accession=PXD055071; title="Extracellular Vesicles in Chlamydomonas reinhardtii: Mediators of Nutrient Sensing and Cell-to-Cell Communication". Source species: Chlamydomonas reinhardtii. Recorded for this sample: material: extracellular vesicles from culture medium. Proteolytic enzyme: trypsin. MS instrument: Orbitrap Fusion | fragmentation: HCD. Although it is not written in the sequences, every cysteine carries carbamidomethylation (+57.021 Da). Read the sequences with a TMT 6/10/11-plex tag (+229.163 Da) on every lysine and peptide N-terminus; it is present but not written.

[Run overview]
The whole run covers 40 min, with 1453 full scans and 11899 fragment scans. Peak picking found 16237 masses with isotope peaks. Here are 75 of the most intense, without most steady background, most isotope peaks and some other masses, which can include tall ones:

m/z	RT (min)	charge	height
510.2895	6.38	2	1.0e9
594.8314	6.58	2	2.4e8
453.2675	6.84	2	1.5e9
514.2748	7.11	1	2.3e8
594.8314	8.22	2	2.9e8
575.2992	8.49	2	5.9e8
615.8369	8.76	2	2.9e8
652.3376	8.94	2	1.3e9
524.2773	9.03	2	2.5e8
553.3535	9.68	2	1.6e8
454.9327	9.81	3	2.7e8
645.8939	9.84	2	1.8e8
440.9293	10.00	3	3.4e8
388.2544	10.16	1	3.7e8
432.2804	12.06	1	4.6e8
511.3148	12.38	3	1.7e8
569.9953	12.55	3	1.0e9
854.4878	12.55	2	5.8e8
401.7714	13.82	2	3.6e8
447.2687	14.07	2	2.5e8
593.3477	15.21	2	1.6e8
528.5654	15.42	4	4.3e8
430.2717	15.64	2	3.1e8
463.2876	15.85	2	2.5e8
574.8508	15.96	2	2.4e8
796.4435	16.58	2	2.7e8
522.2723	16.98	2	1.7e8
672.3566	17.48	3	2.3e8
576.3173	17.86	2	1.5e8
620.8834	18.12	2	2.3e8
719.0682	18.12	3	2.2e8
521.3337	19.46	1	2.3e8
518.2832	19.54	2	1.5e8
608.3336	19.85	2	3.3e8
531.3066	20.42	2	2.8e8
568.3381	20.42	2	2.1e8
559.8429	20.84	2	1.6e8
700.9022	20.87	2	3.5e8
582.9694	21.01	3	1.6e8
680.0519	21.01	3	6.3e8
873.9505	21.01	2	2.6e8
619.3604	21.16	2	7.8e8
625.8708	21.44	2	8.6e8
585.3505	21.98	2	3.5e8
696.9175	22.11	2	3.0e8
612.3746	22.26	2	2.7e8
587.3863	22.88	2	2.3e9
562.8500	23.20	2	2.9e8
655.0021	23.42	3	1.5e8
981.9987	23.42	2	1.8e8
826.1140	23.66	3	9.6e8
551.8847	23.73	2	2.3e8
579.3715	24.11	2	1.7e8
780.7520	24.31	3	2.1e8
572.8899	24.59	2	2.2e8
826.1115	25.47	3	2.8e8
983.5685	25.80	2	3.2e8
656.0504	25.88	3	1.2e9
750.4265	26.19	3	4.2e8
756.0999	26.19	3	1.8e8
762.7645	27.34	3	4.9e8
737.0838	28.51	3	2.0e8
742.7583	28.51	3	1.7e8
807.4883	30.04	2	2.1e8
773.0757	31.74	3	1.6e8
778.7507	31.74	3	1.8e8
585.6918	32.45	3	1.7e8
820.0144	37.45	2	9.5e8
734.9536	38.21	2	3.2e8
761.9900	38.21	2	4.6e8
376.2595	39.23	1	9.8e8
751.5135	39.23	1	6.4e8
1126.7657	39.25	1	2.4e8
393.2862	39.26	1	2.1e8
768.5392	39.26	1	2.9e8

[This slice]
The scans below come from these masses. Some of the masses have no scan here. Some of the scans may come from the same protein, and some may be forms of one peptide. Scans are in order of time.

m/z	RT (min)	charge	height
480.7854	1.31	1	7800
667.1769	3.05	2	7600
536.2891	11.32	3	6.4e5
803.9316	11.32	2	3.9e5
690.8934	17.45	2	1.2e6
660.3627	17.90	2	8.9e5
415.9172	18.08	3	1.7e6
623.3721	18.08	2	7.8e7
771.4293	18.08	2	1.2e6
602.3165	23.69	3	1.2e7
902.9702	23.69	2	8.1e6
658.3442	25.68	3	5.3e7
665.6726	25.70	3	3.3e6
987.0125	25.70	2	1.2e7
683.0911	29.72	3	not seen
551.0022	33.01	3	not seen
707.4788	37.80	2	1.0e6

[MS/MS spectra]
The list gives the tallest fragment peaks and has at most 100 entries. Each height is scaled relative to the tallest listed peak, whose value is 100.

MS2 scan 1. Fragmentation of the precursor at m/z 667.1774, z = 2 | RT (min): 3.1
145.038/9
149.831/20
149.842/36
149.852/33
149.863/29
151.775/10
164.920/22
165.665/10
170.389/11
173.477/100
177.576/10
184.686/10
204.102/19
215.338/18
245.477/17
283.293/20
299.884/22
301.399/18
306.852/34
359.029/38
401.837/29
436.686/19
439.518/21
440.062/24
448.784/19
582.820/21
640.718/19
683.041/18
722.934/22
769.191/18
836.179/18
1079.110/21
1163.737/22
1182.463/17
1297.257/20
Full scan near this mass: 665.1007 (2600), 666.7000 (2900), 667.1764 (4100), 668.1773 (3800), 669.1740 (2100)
Assignment: no confident match

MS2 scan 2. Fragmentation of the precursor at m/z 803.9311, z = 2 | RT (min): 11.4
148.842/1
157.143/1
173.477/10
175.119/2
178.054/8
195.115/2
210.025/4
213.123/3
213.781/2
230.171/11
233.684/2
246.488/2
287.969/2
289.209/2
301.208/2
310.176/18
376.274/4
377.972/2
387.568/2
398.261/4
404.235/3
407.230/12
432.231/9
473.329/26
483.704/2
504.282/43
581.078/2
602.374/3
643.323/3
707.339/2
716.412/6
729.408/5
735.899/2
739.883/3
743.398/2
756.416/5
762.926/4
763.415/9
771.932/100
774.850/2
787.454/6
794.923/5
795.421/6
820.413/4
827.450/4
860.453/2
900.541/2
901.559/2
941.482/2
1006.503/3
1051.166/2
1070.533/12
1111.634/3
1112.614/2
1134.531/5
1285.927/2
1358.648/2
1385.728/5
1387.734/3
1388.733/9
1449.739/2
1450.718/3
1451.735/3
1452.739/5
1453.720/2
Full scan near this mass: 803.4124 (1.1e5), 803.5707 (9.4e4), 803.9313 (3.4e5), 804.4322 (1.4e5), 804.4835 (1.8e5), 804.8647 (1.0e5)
Assignment: SDM(+15.99)QLANEPK [99%]
Source protein: ALA-interacting subunit (CHLRE_06g278300v5, A0A2K3DPF9)
Peak identities:
771.932 p-CH4SO++
473.329 y2
1070.533 b8-CH4SO
230.171 cleaved tag
432.231 b2
716.412 y4
787.454 y5
795.421 p-NH3++
756.416 b5-CH4SO
794.923 p-H2O++
1134.531 b8
820.413 b5
376.274 y1
827.450 b6-CH4SO
1111.634 y8-CH4SO
643.323 b4-CH4SO
602.374 y3
404.235 a2
289.209 a1
900.541 y6

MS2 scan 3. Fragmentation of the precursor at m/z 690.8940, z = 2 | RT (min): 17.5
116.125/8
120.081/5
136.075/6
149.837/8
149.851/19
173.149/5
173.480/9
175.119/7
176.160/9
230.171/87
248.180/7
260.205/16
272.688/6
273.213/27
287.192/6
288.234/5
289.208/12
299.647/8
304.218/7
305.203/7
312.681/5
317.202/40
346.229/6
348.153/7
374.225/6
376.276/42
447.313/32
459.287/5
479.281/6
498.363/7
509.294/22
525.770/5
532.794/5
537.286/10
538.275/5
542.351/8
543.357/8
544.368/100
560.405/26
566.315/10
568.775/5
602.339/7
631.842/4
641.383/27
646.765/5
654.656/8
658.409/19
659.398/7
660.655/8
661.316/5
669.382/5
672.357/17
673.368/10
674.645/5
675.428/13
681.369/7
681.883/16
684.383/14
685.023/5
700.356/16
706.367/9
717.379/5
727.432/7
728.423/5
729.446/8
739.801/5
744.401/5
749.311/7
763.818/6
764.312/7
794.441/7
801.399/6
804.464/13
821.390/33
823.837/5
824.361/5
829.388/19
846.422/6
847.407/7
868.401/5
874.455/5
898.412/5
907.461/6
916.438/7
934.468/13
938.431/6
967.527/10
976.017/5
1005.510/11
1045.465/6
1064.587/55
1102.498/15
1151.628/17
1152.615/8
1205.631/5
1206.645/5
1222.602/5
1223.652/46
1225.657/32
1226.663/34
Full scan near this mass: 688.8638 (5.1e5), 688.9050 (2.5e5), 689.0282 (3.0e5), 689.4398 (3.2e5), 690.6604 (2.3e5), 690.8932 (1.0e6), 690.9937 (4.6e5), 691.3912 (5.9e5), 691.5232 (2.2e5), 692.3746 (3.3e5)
Assignment: SPYEDIAK [99%]
Source protein: Uncharacterized protein (CHLRE_06g278350v5, A8J1W1)
Peak identities:
230.171 cleaved tag
1064.587 y7
376.276 y1
317.202 b1
821.390 b5
447.313 y2
560.405 y3
658.409 y4-NH3
681.883 p-H2O++
804.464 y5
675.428 y4
934.468 b6
289.208 a1
1005.510 b7
967.527 y6
706.367 b4
136.075 imm(Y)
532.794 y7++

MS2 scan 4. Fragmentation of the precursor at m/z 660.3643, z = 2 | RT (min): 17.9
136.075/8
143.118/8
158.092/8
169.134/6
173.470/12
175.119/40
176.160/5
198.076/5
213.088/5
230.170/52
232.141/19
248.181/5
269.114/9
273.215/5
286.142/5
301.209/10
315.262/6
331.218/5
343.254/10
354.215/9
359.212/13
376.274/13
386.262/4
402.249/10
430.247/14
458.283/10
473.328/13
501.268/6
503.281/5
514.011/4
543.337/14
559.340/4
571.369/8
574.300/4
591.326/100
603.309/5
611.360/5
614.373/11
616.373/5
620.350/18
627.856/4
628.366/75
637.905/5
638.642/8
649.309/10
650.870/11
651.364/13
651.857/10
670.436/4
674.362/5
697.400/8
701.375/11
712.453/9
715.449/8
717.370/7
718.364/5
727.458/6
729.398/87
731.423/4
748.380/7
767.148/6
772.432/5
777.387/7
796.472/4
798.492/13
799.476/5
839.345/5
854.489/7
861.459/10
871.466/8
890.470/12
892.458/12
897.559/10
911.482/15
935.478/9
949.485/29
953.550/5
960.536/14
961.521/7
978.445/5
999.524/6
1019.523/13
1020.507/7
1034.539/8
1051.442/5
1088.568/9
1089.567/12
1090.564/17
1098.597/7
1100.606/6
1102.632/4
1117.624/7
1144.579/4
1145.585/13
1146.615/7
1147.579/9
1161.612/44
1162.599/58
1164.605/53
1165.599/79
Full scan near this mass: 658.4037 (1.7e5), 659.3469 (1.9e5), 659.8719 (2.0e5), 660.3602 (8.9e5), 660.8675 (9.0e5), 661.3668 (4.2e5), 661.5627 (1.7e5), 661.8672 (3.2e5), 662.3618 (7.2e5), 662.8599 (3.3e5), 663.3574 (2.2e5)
Assignment: AELADYGPVR [99%]
Source protein: proline--tRNA ligase (CHLRE_09g406200v5, A0A2K3DFA0)
Peak identities:
591.326 y5
729.398 b5
230.170 cleaved tag
175.119 y1
949.485 b7
543.337 b3
430.247 b2
1145.585 b9
1019.523 y9
651.364 p-H2O++
890.470 y8
892.458 b6
614.373 b4
402.249 a2
651.857 p-NH3++
301.209 b1
354.215 y3-NH3
136.075 imm(Y)
158.092 y1-NH3
777.387 y7
273.215 a1
574.300 y5-NH3

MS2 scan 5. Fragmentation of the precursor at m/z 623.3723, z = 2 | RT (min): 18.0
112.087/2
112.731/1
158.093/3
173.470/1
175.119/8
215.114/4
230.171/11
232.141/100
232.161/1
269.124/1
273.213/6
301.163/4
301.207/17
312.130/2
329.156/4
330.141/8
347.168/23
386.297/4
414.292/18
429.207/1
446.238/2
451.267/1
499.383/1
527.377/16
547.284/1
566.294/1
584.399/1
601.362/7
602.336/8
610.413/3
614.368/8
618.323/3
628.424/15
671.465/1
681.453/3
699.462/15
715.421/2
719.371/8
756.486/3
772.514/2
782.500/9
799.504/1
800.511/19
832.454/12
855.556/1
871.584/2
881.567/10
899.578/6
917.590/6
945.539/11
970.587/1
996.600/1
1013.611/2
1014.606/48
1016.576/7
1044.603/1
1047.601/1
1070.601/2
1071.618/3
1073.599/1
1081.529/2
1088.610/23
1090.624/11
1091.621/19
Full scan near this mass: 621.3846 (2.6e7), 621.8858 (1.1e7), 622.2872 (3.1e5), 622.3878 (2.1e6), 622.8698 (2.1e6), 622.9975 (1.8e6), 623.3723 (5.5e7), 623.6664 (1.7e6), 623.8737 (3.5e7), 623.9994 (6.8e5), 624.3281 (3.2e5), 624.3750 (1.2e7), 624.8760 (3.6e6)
Assignment: AILTATVN(+0.98)GR [99%]
Source protein: Pherophorin domain-containing protein (CHLRE_17g696700v5, A0A2K3CNM5)
Peak identities:
232.141 y2
1014.606 b8
347.168 y3
800.511 b6
414.292 b2
301.207 b1
527.377 b3
699.462 b5
628.424 b4
832.454 y8
230.171 cleaved tag
945.539 y9
881.567 b7-H2O
782.500 b6-H2O
175.119 y1
330.141 y3-NH3
719.371 y7
614.368 p-H2O++
899.578 b7
273.213 a1
386.297 a2
329.156 y3-H2O
215.114 y2-NH3
158.093 y1-NH3
618.323 y6
1071.618 b9
681.453 b5-H2O
610.413 b4-H2O
772.514 a6
446.238 y4
871.584 a7
112.087 imm(R-NH3)
499.383 a3
996.600 b8-H2O
671.465 a5
429.207 y4-NH3
547.284 y5

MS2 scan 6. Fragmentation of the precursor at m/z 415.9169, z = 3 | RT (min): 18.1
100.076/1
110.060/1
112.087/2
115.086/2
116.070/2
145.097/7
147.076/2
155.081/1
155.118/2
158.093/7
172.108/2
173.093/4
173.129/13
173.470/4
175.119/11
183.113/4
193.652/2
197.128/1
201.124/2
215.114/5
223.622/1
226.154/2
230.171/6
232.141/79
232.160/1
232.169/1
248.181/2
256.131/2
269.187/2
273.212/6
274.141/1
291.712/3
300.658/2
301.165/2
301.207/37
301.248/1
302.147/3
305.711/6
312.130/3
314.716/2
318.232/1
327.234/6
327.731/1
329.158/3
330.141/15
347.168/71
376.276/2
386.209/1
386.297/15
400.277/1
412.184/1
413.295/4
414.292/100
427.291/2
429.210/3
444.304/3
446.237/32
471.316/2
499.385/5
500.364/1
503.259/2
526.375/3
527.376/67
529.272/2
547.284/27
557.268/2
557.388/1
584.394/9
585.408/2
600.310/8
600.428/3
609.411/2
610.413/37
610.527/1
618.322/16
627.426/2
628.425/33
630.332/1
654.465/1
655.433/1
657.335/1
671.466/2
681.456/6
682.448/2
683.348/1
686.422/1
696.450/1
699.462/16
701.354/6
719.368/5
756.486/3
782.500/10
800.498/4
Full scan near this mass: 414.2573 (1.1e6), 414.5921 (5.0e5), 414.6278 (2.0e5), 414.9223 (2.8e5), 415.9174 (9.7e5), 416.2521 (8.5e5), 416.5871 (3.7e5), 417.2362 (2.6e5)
The same neutral mass as scan 5, at another charge and at about the same time. The peaks in common include scan 5's b5, y1, y2, y3, y4, y5, y6 and y7.
Assignment: AILTATVN(+0.98)GR [99%]
Source protein: Pherophorin domain-containing protein (CHLRE_17g696700v5, A0A2K3CNM5)
Peak identities:
414.292 b2
232.141 y2
347.168 y3
527.376 b3
301.207 b1
610.413 b4-H2O
628.425 b4
446.237 y4
547.284 y5
618.322 y6
699.462 b5
386.297 a2
330.141 y3-NH3
173.129 int TV-CO
175.119 y1
782.500 b6-H2O
600.310 y6-H2O
145.097 int TA-CO
158.093 y1-NH3
681.456 b5-H2O
230.171 cleaved tag
273.212 a1
701.354 y7-H2O
719.368 y7
499.385 a3
215.114 y2-NH3
173.093 int TA
183.113 int TV-H2O
429.210 y4-NH3
600.428 a4
329.158 y3-H2O
671.466 a5
256.131 int TAT-H2O
529.272 y5-H2O
201.124 int TV
300.658 y6-H2O++
112.087 imm(R-NH3)
274.141 int TAT
223.622 y4++
155.081 int TA-H2O

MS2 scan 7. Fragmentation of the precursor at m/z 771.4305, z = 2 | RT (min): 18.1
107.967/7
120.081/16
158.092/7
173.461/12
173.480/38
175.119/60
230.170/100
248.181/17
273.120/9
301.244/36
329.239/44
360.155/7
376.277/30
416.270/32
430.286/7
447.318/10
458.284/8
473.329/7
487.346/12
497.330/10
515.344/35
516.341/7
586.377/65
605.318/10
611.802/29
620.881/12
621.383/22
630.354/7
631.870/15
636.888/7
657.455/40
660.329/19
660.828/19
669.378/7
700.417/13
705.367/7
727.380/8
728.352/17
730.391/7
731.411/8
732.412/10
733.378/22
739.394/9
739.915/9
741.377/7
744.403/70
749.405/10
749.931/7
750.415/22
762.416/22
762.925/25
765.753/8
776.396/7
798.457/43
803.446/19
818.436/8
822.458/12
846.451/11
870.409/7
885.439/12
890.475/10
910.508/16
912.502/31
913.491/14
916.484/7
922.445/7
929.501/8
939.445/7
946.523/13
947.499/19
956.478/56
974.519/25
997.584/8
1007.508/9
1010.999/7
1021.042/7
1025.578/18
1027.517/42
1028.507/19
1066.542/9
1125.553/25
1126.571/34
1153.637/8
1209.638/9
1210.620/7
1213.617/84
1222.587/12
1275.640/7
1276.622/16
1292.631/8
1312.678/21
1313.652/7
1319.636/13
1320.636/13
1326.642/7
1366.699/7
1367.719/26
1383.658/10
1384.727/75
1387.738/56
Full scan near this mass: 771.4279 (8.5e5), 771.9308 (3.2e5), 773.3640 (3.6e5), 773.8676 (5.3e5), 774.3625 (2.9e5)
Assignment: VSVAPDNIQVDR [99%]
Source protein: Uncharacterized protein (CHLRE_17g709000v5, A0A2K3CPG7)
Peak identities:
230.170 cleaved tag
1213.617 y11
744.403 y6
586.377 b4
175.119 y1
956.478 y8
329.239 b1
798.457 b6
1027.517 y9
301.244 a1
515.344 b3
1126.571 y10
416.270 b2
912.502 b7
1367.719 b11
762.925 p-NH3++
762.416 p-H2O++
1025.578 b8
487.346 a3
497.330 b3-H2O
273.120 y2-NH3
727.380 y6-NH3
1153.637 b9
997.584 a8
158.092 y1-NH3
630.354 y5
939.445 y8-NH3

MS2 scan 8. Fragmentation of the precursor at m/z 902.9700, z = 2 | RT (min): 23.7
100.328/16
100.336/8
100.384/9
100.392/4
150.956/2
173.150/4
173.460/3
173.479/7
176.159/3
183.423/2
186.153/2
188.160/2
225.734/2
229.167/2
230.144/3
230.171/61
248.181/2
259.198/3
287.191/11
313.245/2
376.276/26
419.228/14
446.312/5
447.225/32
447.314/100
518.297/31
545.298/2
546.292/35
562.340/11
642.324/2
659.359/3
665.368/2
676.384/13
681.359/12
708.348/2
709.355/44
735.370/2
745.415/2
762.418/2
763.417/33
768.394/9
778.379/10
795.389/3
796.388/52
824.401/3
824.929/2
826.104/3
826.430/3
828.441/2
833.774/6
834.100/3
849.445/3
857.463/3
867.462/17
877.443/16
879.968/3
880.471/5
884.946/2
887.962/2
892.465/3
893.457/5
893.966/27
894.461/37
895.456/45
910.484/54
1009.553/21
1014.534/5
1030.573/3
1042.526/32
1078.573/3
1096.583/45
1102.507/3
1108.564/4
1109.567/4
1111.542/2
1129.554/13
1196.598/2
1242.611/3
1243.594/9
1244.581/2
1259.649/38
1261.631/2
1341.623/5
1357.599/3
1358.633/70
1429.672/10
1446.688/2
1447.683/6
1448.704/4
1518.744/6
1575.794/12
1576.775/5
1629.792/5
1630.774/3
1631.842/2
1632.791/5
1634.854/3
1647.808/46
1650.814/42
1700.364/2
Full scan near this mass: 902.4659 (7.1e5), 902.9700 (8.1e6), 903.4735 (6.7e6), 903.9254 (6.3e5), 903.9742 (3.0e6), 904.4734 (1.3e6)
Assignment: GCVYSVFSNDAK [99%]
Source protein: Pherophorin domain-containing protein (CHLRE_17g696700v5, A0A2K3CNM5)
Peak identities:
447.314 y2
1358.633 b10
230.171 cleaved tag
910.484 y6
796.388 b5
895.456 b6
1096.583 y8
709.355 b4
1259.649 y9
894.461 p-NH3++
546.292 b3
763.417 y5
447.225 b2
1042.526 b7
518.297 a3
893.966 p-H2O++
376.276 y1
1009.553 y7
867.462 a6
877.443 b6-H2O
419.228 a2
676.384 y4
1129.554 b8
681.359 a4
562.340 y3
287.191 b1
1429.672 b11
778.379 b5-H2O
1243.594 b9
768.394 a5
1518.744 y11
1014.534 a7
893.457 y6-NH3
259.198 a1
659.359 y4-NH3
1078.573 y8-H2O
1111.542 b8-H2O

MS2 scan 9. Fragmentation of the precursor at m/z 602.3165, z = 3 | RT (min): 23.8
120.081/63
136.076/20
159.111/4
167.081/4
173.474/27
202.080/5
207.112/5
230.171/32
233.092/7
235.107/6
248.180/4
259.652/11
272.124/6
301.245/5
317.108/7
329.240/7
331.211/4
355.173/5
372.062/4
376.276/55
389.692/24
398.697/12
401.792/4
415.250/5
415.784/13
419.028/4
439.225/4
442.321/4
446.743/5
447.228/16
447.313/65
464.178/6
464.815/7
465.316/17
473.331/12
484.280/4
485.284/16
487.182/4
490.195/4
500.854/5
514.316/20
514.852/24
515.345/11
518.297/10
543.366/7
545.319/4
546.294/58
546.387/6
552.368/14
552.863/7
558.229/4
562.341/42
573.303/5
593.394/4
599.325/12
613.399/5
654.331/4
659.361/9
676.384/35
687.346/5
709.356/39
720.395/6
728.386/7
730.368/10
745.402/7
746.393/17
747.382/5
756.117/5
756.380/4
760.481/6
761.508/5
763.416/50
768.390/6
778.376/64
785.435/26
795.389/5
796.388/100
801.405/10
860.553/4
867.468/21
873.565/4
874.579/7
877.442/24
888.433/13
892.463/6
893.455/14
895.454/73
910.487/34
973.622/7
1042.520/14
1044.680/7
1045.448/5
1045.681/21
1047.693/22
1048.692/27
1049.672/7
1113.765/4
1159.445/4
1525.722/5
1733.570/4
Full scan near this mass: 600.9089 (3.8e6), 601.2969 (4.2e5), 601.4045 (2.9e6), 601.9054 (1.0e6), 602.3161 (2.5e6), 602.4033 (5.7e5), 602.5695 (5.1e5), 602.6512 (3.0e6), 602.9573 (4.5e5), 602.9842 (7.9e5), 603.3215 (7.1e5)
The same neutral mass as scan 8, in a different charge state and at about the same time. The peaks in common include that scan's b6, b7, y1, y2, y3, y4, y5 and y6.
Assignment: GCVYSVFSNDAK [99%]
Source protein: Pherophorin domain-containing protein (CHLRE_17g696700v5, A0A2K3CNM5)
Peak identities:
796.388 b5
895.454 b6
447.313 y2
778.376 b5-H2O
120.081 imm(F)
546.294 b3
376.276 y1
763.416 y5
562.341 y3
709.356 b4
676.384 y4
910.487 y6
230.171 cleaved tag
877.442 b6-H2O
136.076 imm(Y)
746.393 y5-NH3
447.228 b2
893.455 y6-NH3
1042.520 b7
518.297 a3
659.361 y4-NH3
745.402 y5-H2O
317.108 int SND
235.107 int FS
464.178 int FSND
768.390 a5
892.463 y6-H2O
207.112 int FS-CO
446.743 y6-H2O++
545.319 y3-NH3

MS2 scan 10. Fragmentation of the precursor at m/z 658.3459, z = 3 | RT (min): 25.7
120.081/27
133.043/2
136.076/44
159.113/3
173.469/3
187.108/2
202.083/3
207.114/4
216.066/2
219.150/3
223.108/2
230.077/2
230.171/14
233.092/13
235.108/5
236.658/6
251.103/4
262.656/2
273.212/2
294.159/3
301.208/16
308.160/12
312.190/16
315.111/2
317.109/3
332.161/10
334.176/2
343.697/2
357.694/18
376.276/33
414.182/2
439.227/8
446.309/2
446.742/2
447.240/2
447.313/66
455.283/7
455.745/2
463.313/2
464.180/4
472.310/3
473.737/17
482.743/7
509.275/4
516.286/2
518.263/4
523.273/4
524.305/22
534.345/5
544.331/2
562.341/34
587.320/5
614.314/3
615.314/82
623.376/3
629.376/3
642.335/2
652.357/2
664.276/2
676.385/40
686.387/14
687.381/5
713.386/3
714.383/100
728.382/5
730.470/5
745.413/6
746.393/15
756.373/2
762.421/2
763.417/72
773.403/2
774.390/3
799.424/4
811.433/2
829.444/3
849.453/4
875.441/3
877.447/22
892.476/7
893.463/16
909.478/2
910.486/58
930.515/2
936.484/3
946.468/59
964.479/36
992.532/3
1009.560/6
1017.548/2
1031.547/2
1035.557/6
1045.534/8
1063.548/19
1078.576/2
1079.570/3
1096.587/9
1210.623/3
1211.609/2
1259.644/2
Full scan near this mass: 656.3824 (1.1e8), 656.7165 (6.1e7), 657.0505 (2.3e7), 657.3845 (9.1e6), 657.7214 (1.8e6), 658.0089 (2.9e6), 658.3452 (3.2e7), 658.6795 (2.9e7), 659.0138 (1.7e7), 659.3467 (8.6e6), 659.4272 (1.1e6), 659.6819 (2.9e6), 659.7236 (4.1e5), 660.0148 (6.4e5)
Relative to scan 9, the neutral mass is about 168.09 Da heavier. The peaks in common include that scan's y1, y2, y3, y4, y5 and y6. Shifted by that mass: scan 9's b2 to 615.314 (b4 here), b3 to 714.383 (b5 here), b4 to 877.447 (b6 here), b5 to 964.479 (b7 here), b6 to 1063.548 (b8 here).
Assignment: APGCVYSVFSNDAK [99%]
Source protein: Pherophorin domain-containing protein (CHLRE_17g696700v5, A0A2K3CNM5)
Peak identities:
714.383 b5
615.314 b4
763.417 y5
447.313 y2
946.468 b7-H2O
910.486 y6
136.076 imm(Y)
676.385 y4
964.479 b7
562.341 y3
376.276 y1
120.081 imm(F)
877.447 b6
1063.548 b8
893.463 y6-NH3
301.208 b1
746.393 y5-NH3
686.387 a5
230.171 cleaved tag
233.092 int YS-H2O
1096.587 y8
1045.534 b8-H2O
455.283 b3
892.476 y6-H2O
1009.560 y7
1035.557 a8
745.413 y5-H2O
587.320 a4
235.108 int FS
849.453 a6
251.103 int YS
207.114 int FS-CO
464.180 int FSND
1079.570 y8-NH3
936.484 a7
159.113 int SV-CO
202.083 int SN
992.532 y7-NH3
317.109 int SND
1210.623 b9
187.108 int SV
273.212 a1
230.077 int ND
315.111 int PGC
1259.644 y9
544.331 y3-H2O
1078.576 y8-H2O
414.182 int PGCV
133.043 imm(C(cam))
334.176 int SVF
664.276 int PGCVYS
446.742 y6-H2O++
455.745 y6++
223.108 int YS-CO

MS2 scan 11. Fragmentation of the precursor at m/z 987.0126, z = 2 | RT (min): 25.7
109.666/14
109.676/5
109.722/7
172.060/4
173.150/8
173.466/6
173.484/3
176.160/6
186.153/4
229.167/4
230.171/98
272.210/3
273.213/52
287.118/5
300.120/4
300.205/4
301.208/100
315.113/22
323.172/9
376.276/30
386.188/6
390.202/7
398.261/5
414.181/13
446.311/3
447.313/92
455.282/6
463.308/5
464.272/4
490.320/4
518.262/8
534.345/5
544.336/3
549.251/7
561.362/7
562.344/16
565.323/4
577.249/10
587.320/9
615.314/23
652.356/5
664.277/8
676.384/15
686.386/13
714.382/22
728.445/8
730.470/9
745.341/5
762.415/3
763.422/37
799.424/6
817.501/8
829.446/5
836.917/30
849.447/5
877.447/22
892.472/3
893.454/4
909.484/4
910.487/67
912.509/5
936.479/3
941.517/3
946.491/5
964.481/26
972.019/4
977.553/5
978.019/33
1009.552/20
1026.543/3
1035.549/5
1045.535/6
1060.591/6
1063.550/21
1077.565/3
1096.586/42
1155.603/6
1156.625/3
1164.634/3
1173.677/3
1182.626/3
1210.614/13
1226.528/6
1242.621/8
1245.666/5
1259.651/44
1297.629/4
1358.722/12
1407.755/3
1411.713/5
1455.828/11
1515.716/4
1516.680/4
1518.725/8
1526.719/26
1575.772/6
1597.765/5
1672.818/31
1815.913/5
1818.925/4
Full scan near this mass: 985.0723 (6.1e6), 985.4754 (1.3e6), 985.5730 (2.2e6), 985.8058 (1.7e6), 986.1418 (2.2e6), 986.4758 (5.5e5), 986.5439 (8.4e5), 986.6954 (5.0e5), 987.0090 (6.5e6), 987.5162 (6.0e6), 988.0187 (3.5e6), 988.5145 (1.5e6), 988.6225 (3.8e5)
Same neutral mass as scan 10, in a different charge state and at about the same time. Recurring here: scan 10's y2, y3, y4, y5, y6, y7, y8 and y9.
Assignment: APGCVYSVFSNDAK [99%]
Source protein: Pherophorin domain-containing protein (CHLRE_17g696700v5, A0A2K3CNM5)
Peak identities:
301.208 b1
230.171 cleaved tag
447.313 y2
910.487 y6
273.213 a1
1259.651 y9
1096.586 y8
763.422 y5
978.019 p-H2O++
1672.818 y13
376.276 y1
836.917 y13++
1526.719 b12
964.481 b7
615.314 b4
714.382 b5
877.447 b6
315.113 int PGC
1063.550 b8
1009.552 y7
562.344 y3
676.384 y4
1210.614 b9
686.386 a5
414.181 int PGCV
1358.722 y10
577.249 int PGCVY
587.320 a4
664.277 int PGCVYS
1242.621 y9-NH3
455.282 b3
1045.535 b8-H2O
1575.772 y12
1035.549 a8
849.447 a6
1597.765 b13
398.261 b2
893.454 y6-NH3
936.479 a7
544.336 y3-H2O
1182.626 a9
892.472 y6-H2O

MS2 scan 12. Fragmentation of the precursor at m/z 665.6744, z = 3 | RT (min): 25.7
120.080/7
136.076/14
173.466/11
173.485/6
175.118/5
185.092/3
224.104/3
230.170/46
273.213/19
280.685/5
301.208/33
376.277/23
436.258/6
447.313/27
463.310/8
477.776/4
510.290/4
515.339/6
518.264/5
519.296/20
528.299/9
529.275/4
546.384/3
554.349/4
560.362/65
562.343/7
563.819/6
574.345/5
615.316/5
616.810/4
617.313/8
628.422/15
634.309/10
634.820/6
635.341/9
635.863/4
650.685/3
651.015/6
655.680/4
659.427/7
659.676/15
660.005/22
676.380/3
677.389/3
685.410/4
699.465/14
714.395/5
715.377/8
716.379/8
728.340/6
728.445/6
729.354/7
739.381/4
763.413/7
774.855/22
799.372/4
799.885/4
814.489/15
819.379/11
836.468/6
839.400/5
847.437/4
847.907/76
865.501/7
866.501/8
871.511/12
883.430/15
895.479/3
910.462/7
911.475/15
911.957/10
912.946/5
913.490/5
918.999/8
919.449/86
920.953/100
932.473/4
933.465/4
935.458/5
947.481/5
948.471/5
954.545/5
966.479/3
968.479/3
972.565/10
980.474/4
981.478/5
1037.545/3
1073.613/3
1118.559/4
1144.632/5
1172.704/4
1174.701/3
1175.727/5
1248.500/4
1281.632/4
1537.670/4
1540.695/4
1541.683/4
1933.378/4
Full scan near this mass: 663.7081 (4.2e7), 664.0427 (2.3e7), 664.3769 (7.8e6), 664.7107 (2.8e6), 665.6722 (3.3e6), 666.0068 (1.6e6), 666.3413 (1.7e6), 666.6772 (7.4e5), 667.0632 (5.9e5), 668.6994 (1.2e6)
Assignment: none found

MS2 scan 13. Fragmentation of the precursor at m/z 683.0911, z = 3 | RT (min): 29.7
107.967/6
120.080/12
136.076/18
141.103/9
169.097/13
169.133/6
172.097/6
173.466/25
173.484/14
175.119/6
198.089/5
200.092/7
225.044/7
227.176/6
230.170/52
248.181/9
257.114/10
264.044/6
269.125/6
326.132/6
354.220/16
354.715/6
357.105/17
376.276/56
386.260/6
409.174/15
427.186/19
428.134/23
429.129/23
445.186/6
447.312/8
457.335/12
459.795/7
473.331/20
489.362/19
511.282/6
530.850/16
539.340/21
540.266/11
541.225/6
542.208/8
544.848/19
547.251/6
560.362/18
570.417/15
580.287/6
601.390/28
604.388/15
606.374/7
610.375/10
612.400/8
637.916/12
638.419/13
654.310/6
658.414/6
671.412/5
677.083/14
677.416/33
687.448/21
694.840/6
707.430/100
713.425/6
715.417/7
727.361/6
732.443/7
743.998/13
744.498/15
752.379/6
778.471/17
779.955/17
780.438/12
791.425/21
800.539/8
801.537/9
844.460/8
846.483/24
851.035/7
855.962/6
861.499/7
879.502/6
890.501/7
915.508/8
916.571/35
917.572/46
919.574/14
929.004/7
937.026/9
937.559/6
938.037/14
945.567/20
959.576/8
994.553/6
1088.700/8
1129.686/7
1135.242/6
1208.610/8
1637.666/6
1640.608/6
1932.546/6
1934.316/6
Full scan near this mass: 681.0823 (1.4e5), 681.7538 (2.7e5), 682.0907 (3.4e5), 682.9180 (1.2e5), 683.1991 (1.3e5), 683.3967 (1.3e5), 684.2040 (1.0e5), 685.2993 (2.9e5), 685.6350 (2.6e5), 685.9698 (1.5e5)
Assignment: KLW(+31.99)GIINQDLK [90%]
Source protein: ALA-interacting subunit (CHLRE_06g278300v5, A0A2K3DPF9)
Peak identities:
376.276 y1
230.170 cleaved tag
677.416 p-NH3+++
601.390 b6++
846.483 y5
489.362 y2
544.848 b5++
779.955 b9++
604.388 y3
677.083 p-H2O+++
959.576 y6
1088.700 b5
715.417 y4-NH3
732.443 y4
1129.686 y8
459.795 b3++
658.414 b7++

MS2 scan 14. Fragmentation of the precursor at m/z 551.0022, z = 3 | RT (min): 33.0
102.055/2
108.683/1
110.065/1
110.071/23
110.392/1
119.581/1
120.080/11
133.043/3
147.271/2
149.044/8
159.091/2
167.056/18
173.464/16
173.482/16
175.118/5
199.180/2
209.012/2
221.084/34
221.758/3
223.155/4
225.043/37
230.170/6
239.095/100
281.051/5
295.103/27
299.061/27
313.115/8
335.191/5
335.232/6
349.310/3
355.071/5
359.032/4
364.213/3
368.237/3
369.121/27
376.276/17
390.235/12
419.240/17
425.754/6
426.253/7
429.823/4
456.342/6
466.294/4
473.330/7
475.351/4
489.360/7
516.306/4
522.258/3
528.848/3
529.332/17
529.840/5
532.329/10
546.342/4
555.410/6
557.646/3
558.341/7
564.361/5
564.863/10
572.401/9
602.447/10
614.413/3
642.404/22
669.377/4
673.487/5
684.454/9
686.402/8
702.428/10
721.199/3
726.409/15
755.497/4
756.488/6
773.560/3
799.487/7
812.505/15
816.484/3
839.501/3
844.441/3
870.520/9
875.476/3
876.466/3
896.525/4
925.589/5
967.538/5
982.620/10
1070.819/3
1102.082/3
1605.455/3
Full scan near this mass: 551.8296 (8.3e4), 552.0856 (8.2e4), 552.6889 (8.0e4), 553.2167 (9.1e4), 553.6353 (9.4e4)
Assignment: LLVEAGLGHLPFR [99%]
Source protein: Uridine kinase (CHLRE_16g681850v5, A0A2K3CV13)
Peak identities:
110.071 imm(H)
419.240 y3
812.505 b6
726.409 y6
120.080 imm(F)
532.329 y4
982.620 b8
684.454 b4
555.410 b3
456.342 b2
230.170 cleaved tag
925.589 b7
967.538 y9
335.191 y5++
175.118 y1
896.525 y8
669.377 y5
755.497 b5
839.501 y7
102.055 imm(E)

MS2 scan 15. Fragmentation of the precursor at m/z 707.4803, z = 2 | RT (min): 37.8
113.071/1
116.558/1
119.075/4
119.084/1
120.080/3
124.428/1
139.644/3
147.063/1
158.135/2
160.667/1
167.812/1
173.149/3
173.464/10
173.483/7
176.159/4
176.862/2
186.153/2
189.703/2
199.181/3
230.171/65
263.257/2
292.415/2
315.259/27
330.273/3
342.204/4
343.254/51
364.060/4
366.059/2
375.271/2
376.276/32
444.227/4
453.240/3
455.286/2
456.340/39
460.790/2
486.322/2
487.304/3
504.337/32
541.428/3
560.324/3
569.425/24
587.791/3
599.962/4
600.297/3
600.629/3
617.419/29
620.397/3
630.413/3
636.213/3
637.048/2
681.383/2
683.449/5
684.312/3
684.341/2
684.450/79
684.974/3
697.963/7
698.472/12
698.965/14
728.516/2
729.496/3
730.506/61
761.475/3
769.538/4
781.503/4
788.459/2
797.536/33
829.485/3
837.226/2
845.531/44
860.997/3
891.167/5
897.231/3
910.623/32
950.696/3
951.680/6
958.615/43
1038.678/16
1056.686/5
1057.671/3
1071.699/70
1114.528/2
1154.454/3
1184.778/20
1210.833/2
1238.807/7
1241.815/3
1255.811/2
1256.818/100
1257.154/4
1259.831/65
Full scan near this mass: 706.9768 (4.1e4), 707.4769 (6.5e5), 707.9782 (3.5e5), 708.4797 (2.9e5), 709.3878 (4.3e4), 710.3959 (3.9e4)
Assignment: ILLDLLQK [99%]
Source protein: Uncharacterized protein (CHLRE_02g085950v5, A0A2K3E0W8)
Peak identities:
684.450 b4
1071.699 y7
230.171 cleaved tag
730.506 y4
343.254 b1
845.531 y5
958.615 y6
456.340 b2
797.536 b5
376.276 y1
910.623 b6
504.337 y2
617.419 y3
315.259 a1
569.425 b3
1038.678 b7
698.965 p-NH3++
698.472 p-H2O++
342.204 int LLD
769.538 a5
487.304 y2-NH3
541.428 a3
455.286 int LLDL
486.322 y2-H2O

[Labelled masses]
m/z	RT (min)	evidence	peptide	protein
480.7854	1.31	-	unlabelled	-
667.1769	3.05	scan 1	unlabelled	-
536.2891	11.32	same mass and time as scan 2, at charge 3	SDM(+15.99)QLANEPK	ALA-interacting subunit (A0A2K3DPF9)
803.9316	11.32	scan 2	SDM(+15.99)QLANEPK	ALA-interacting subunit (A0A2K3DPF9)
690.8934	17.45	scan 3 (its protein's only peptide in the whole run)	SPYEDIAK	Uncharacterized protein (A8J1W1) (rests on one peptide)
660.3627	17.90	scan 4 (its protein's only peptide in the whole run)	AELADYGPVR	proline--tRNA ligase (A0A2K3DFA0) (rests on one peptide)
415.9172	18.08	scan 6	AILTATVN(+0.98)GR	Pherophorin domain-containing protein (A0A2K3CNM5)
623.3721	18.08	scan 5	AILTATVN(+0.98)GR	Pherophorin domain-containing protein (A0A2K3CNM5)
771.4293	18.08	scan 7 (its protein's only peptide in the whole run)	VSVAPDNIQVDR	Uncharacterized protein (A0A2K3CPG7) (rests on one peptide)
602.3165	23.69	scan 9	GCVYSVFSNDAK	Pherophorin domain-containing protein (A0A2K3CNM5)
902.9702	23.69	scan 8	GCVYSVFSNDAK	Pherophorin domain-containing protein (A0A2K3CNM5)
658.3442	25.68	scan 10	APGCVYSVFSNDAK	Pherophorin domain-containing protein (A0A2K3CNM5)
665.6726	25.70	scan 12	unlabelled	-
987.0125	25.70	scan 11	APGCVYSVFSNDAK	Pherophorin domain-containing protein (A0A2K3CNM5)
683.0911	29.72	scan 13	KLW(+31.99)GIINQDLK	ALA-interacting subunit (A0A2K3DPF9)
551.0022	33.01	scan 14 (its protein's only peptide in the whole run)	LLVEAGLGHLPFR	Uridine kinase (A0A2K3CV13) (rests on one peptide)
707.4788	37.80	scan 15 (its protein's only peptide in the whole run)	ILLDLLQK	Uncharacterized protein (A0A2K3E0W8) (rests on one peptide)

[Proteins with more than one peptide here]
- Scans 2 and 13: 2 peptides of ALA-interacting subunit (CHLRE_06g278300v5, A0A2K3DPF9). These scans cover residues 141-150 and 268-278 of its 361 residues.
- Scans 5, 6, 8, 9, 10 and 11: 3 peptides of Pherophorin domain-containing protein (CHLRE_17g696700v5, A0A2K3CNM5). These scans cover residues 101-110 and 366-379 of its 391 residues.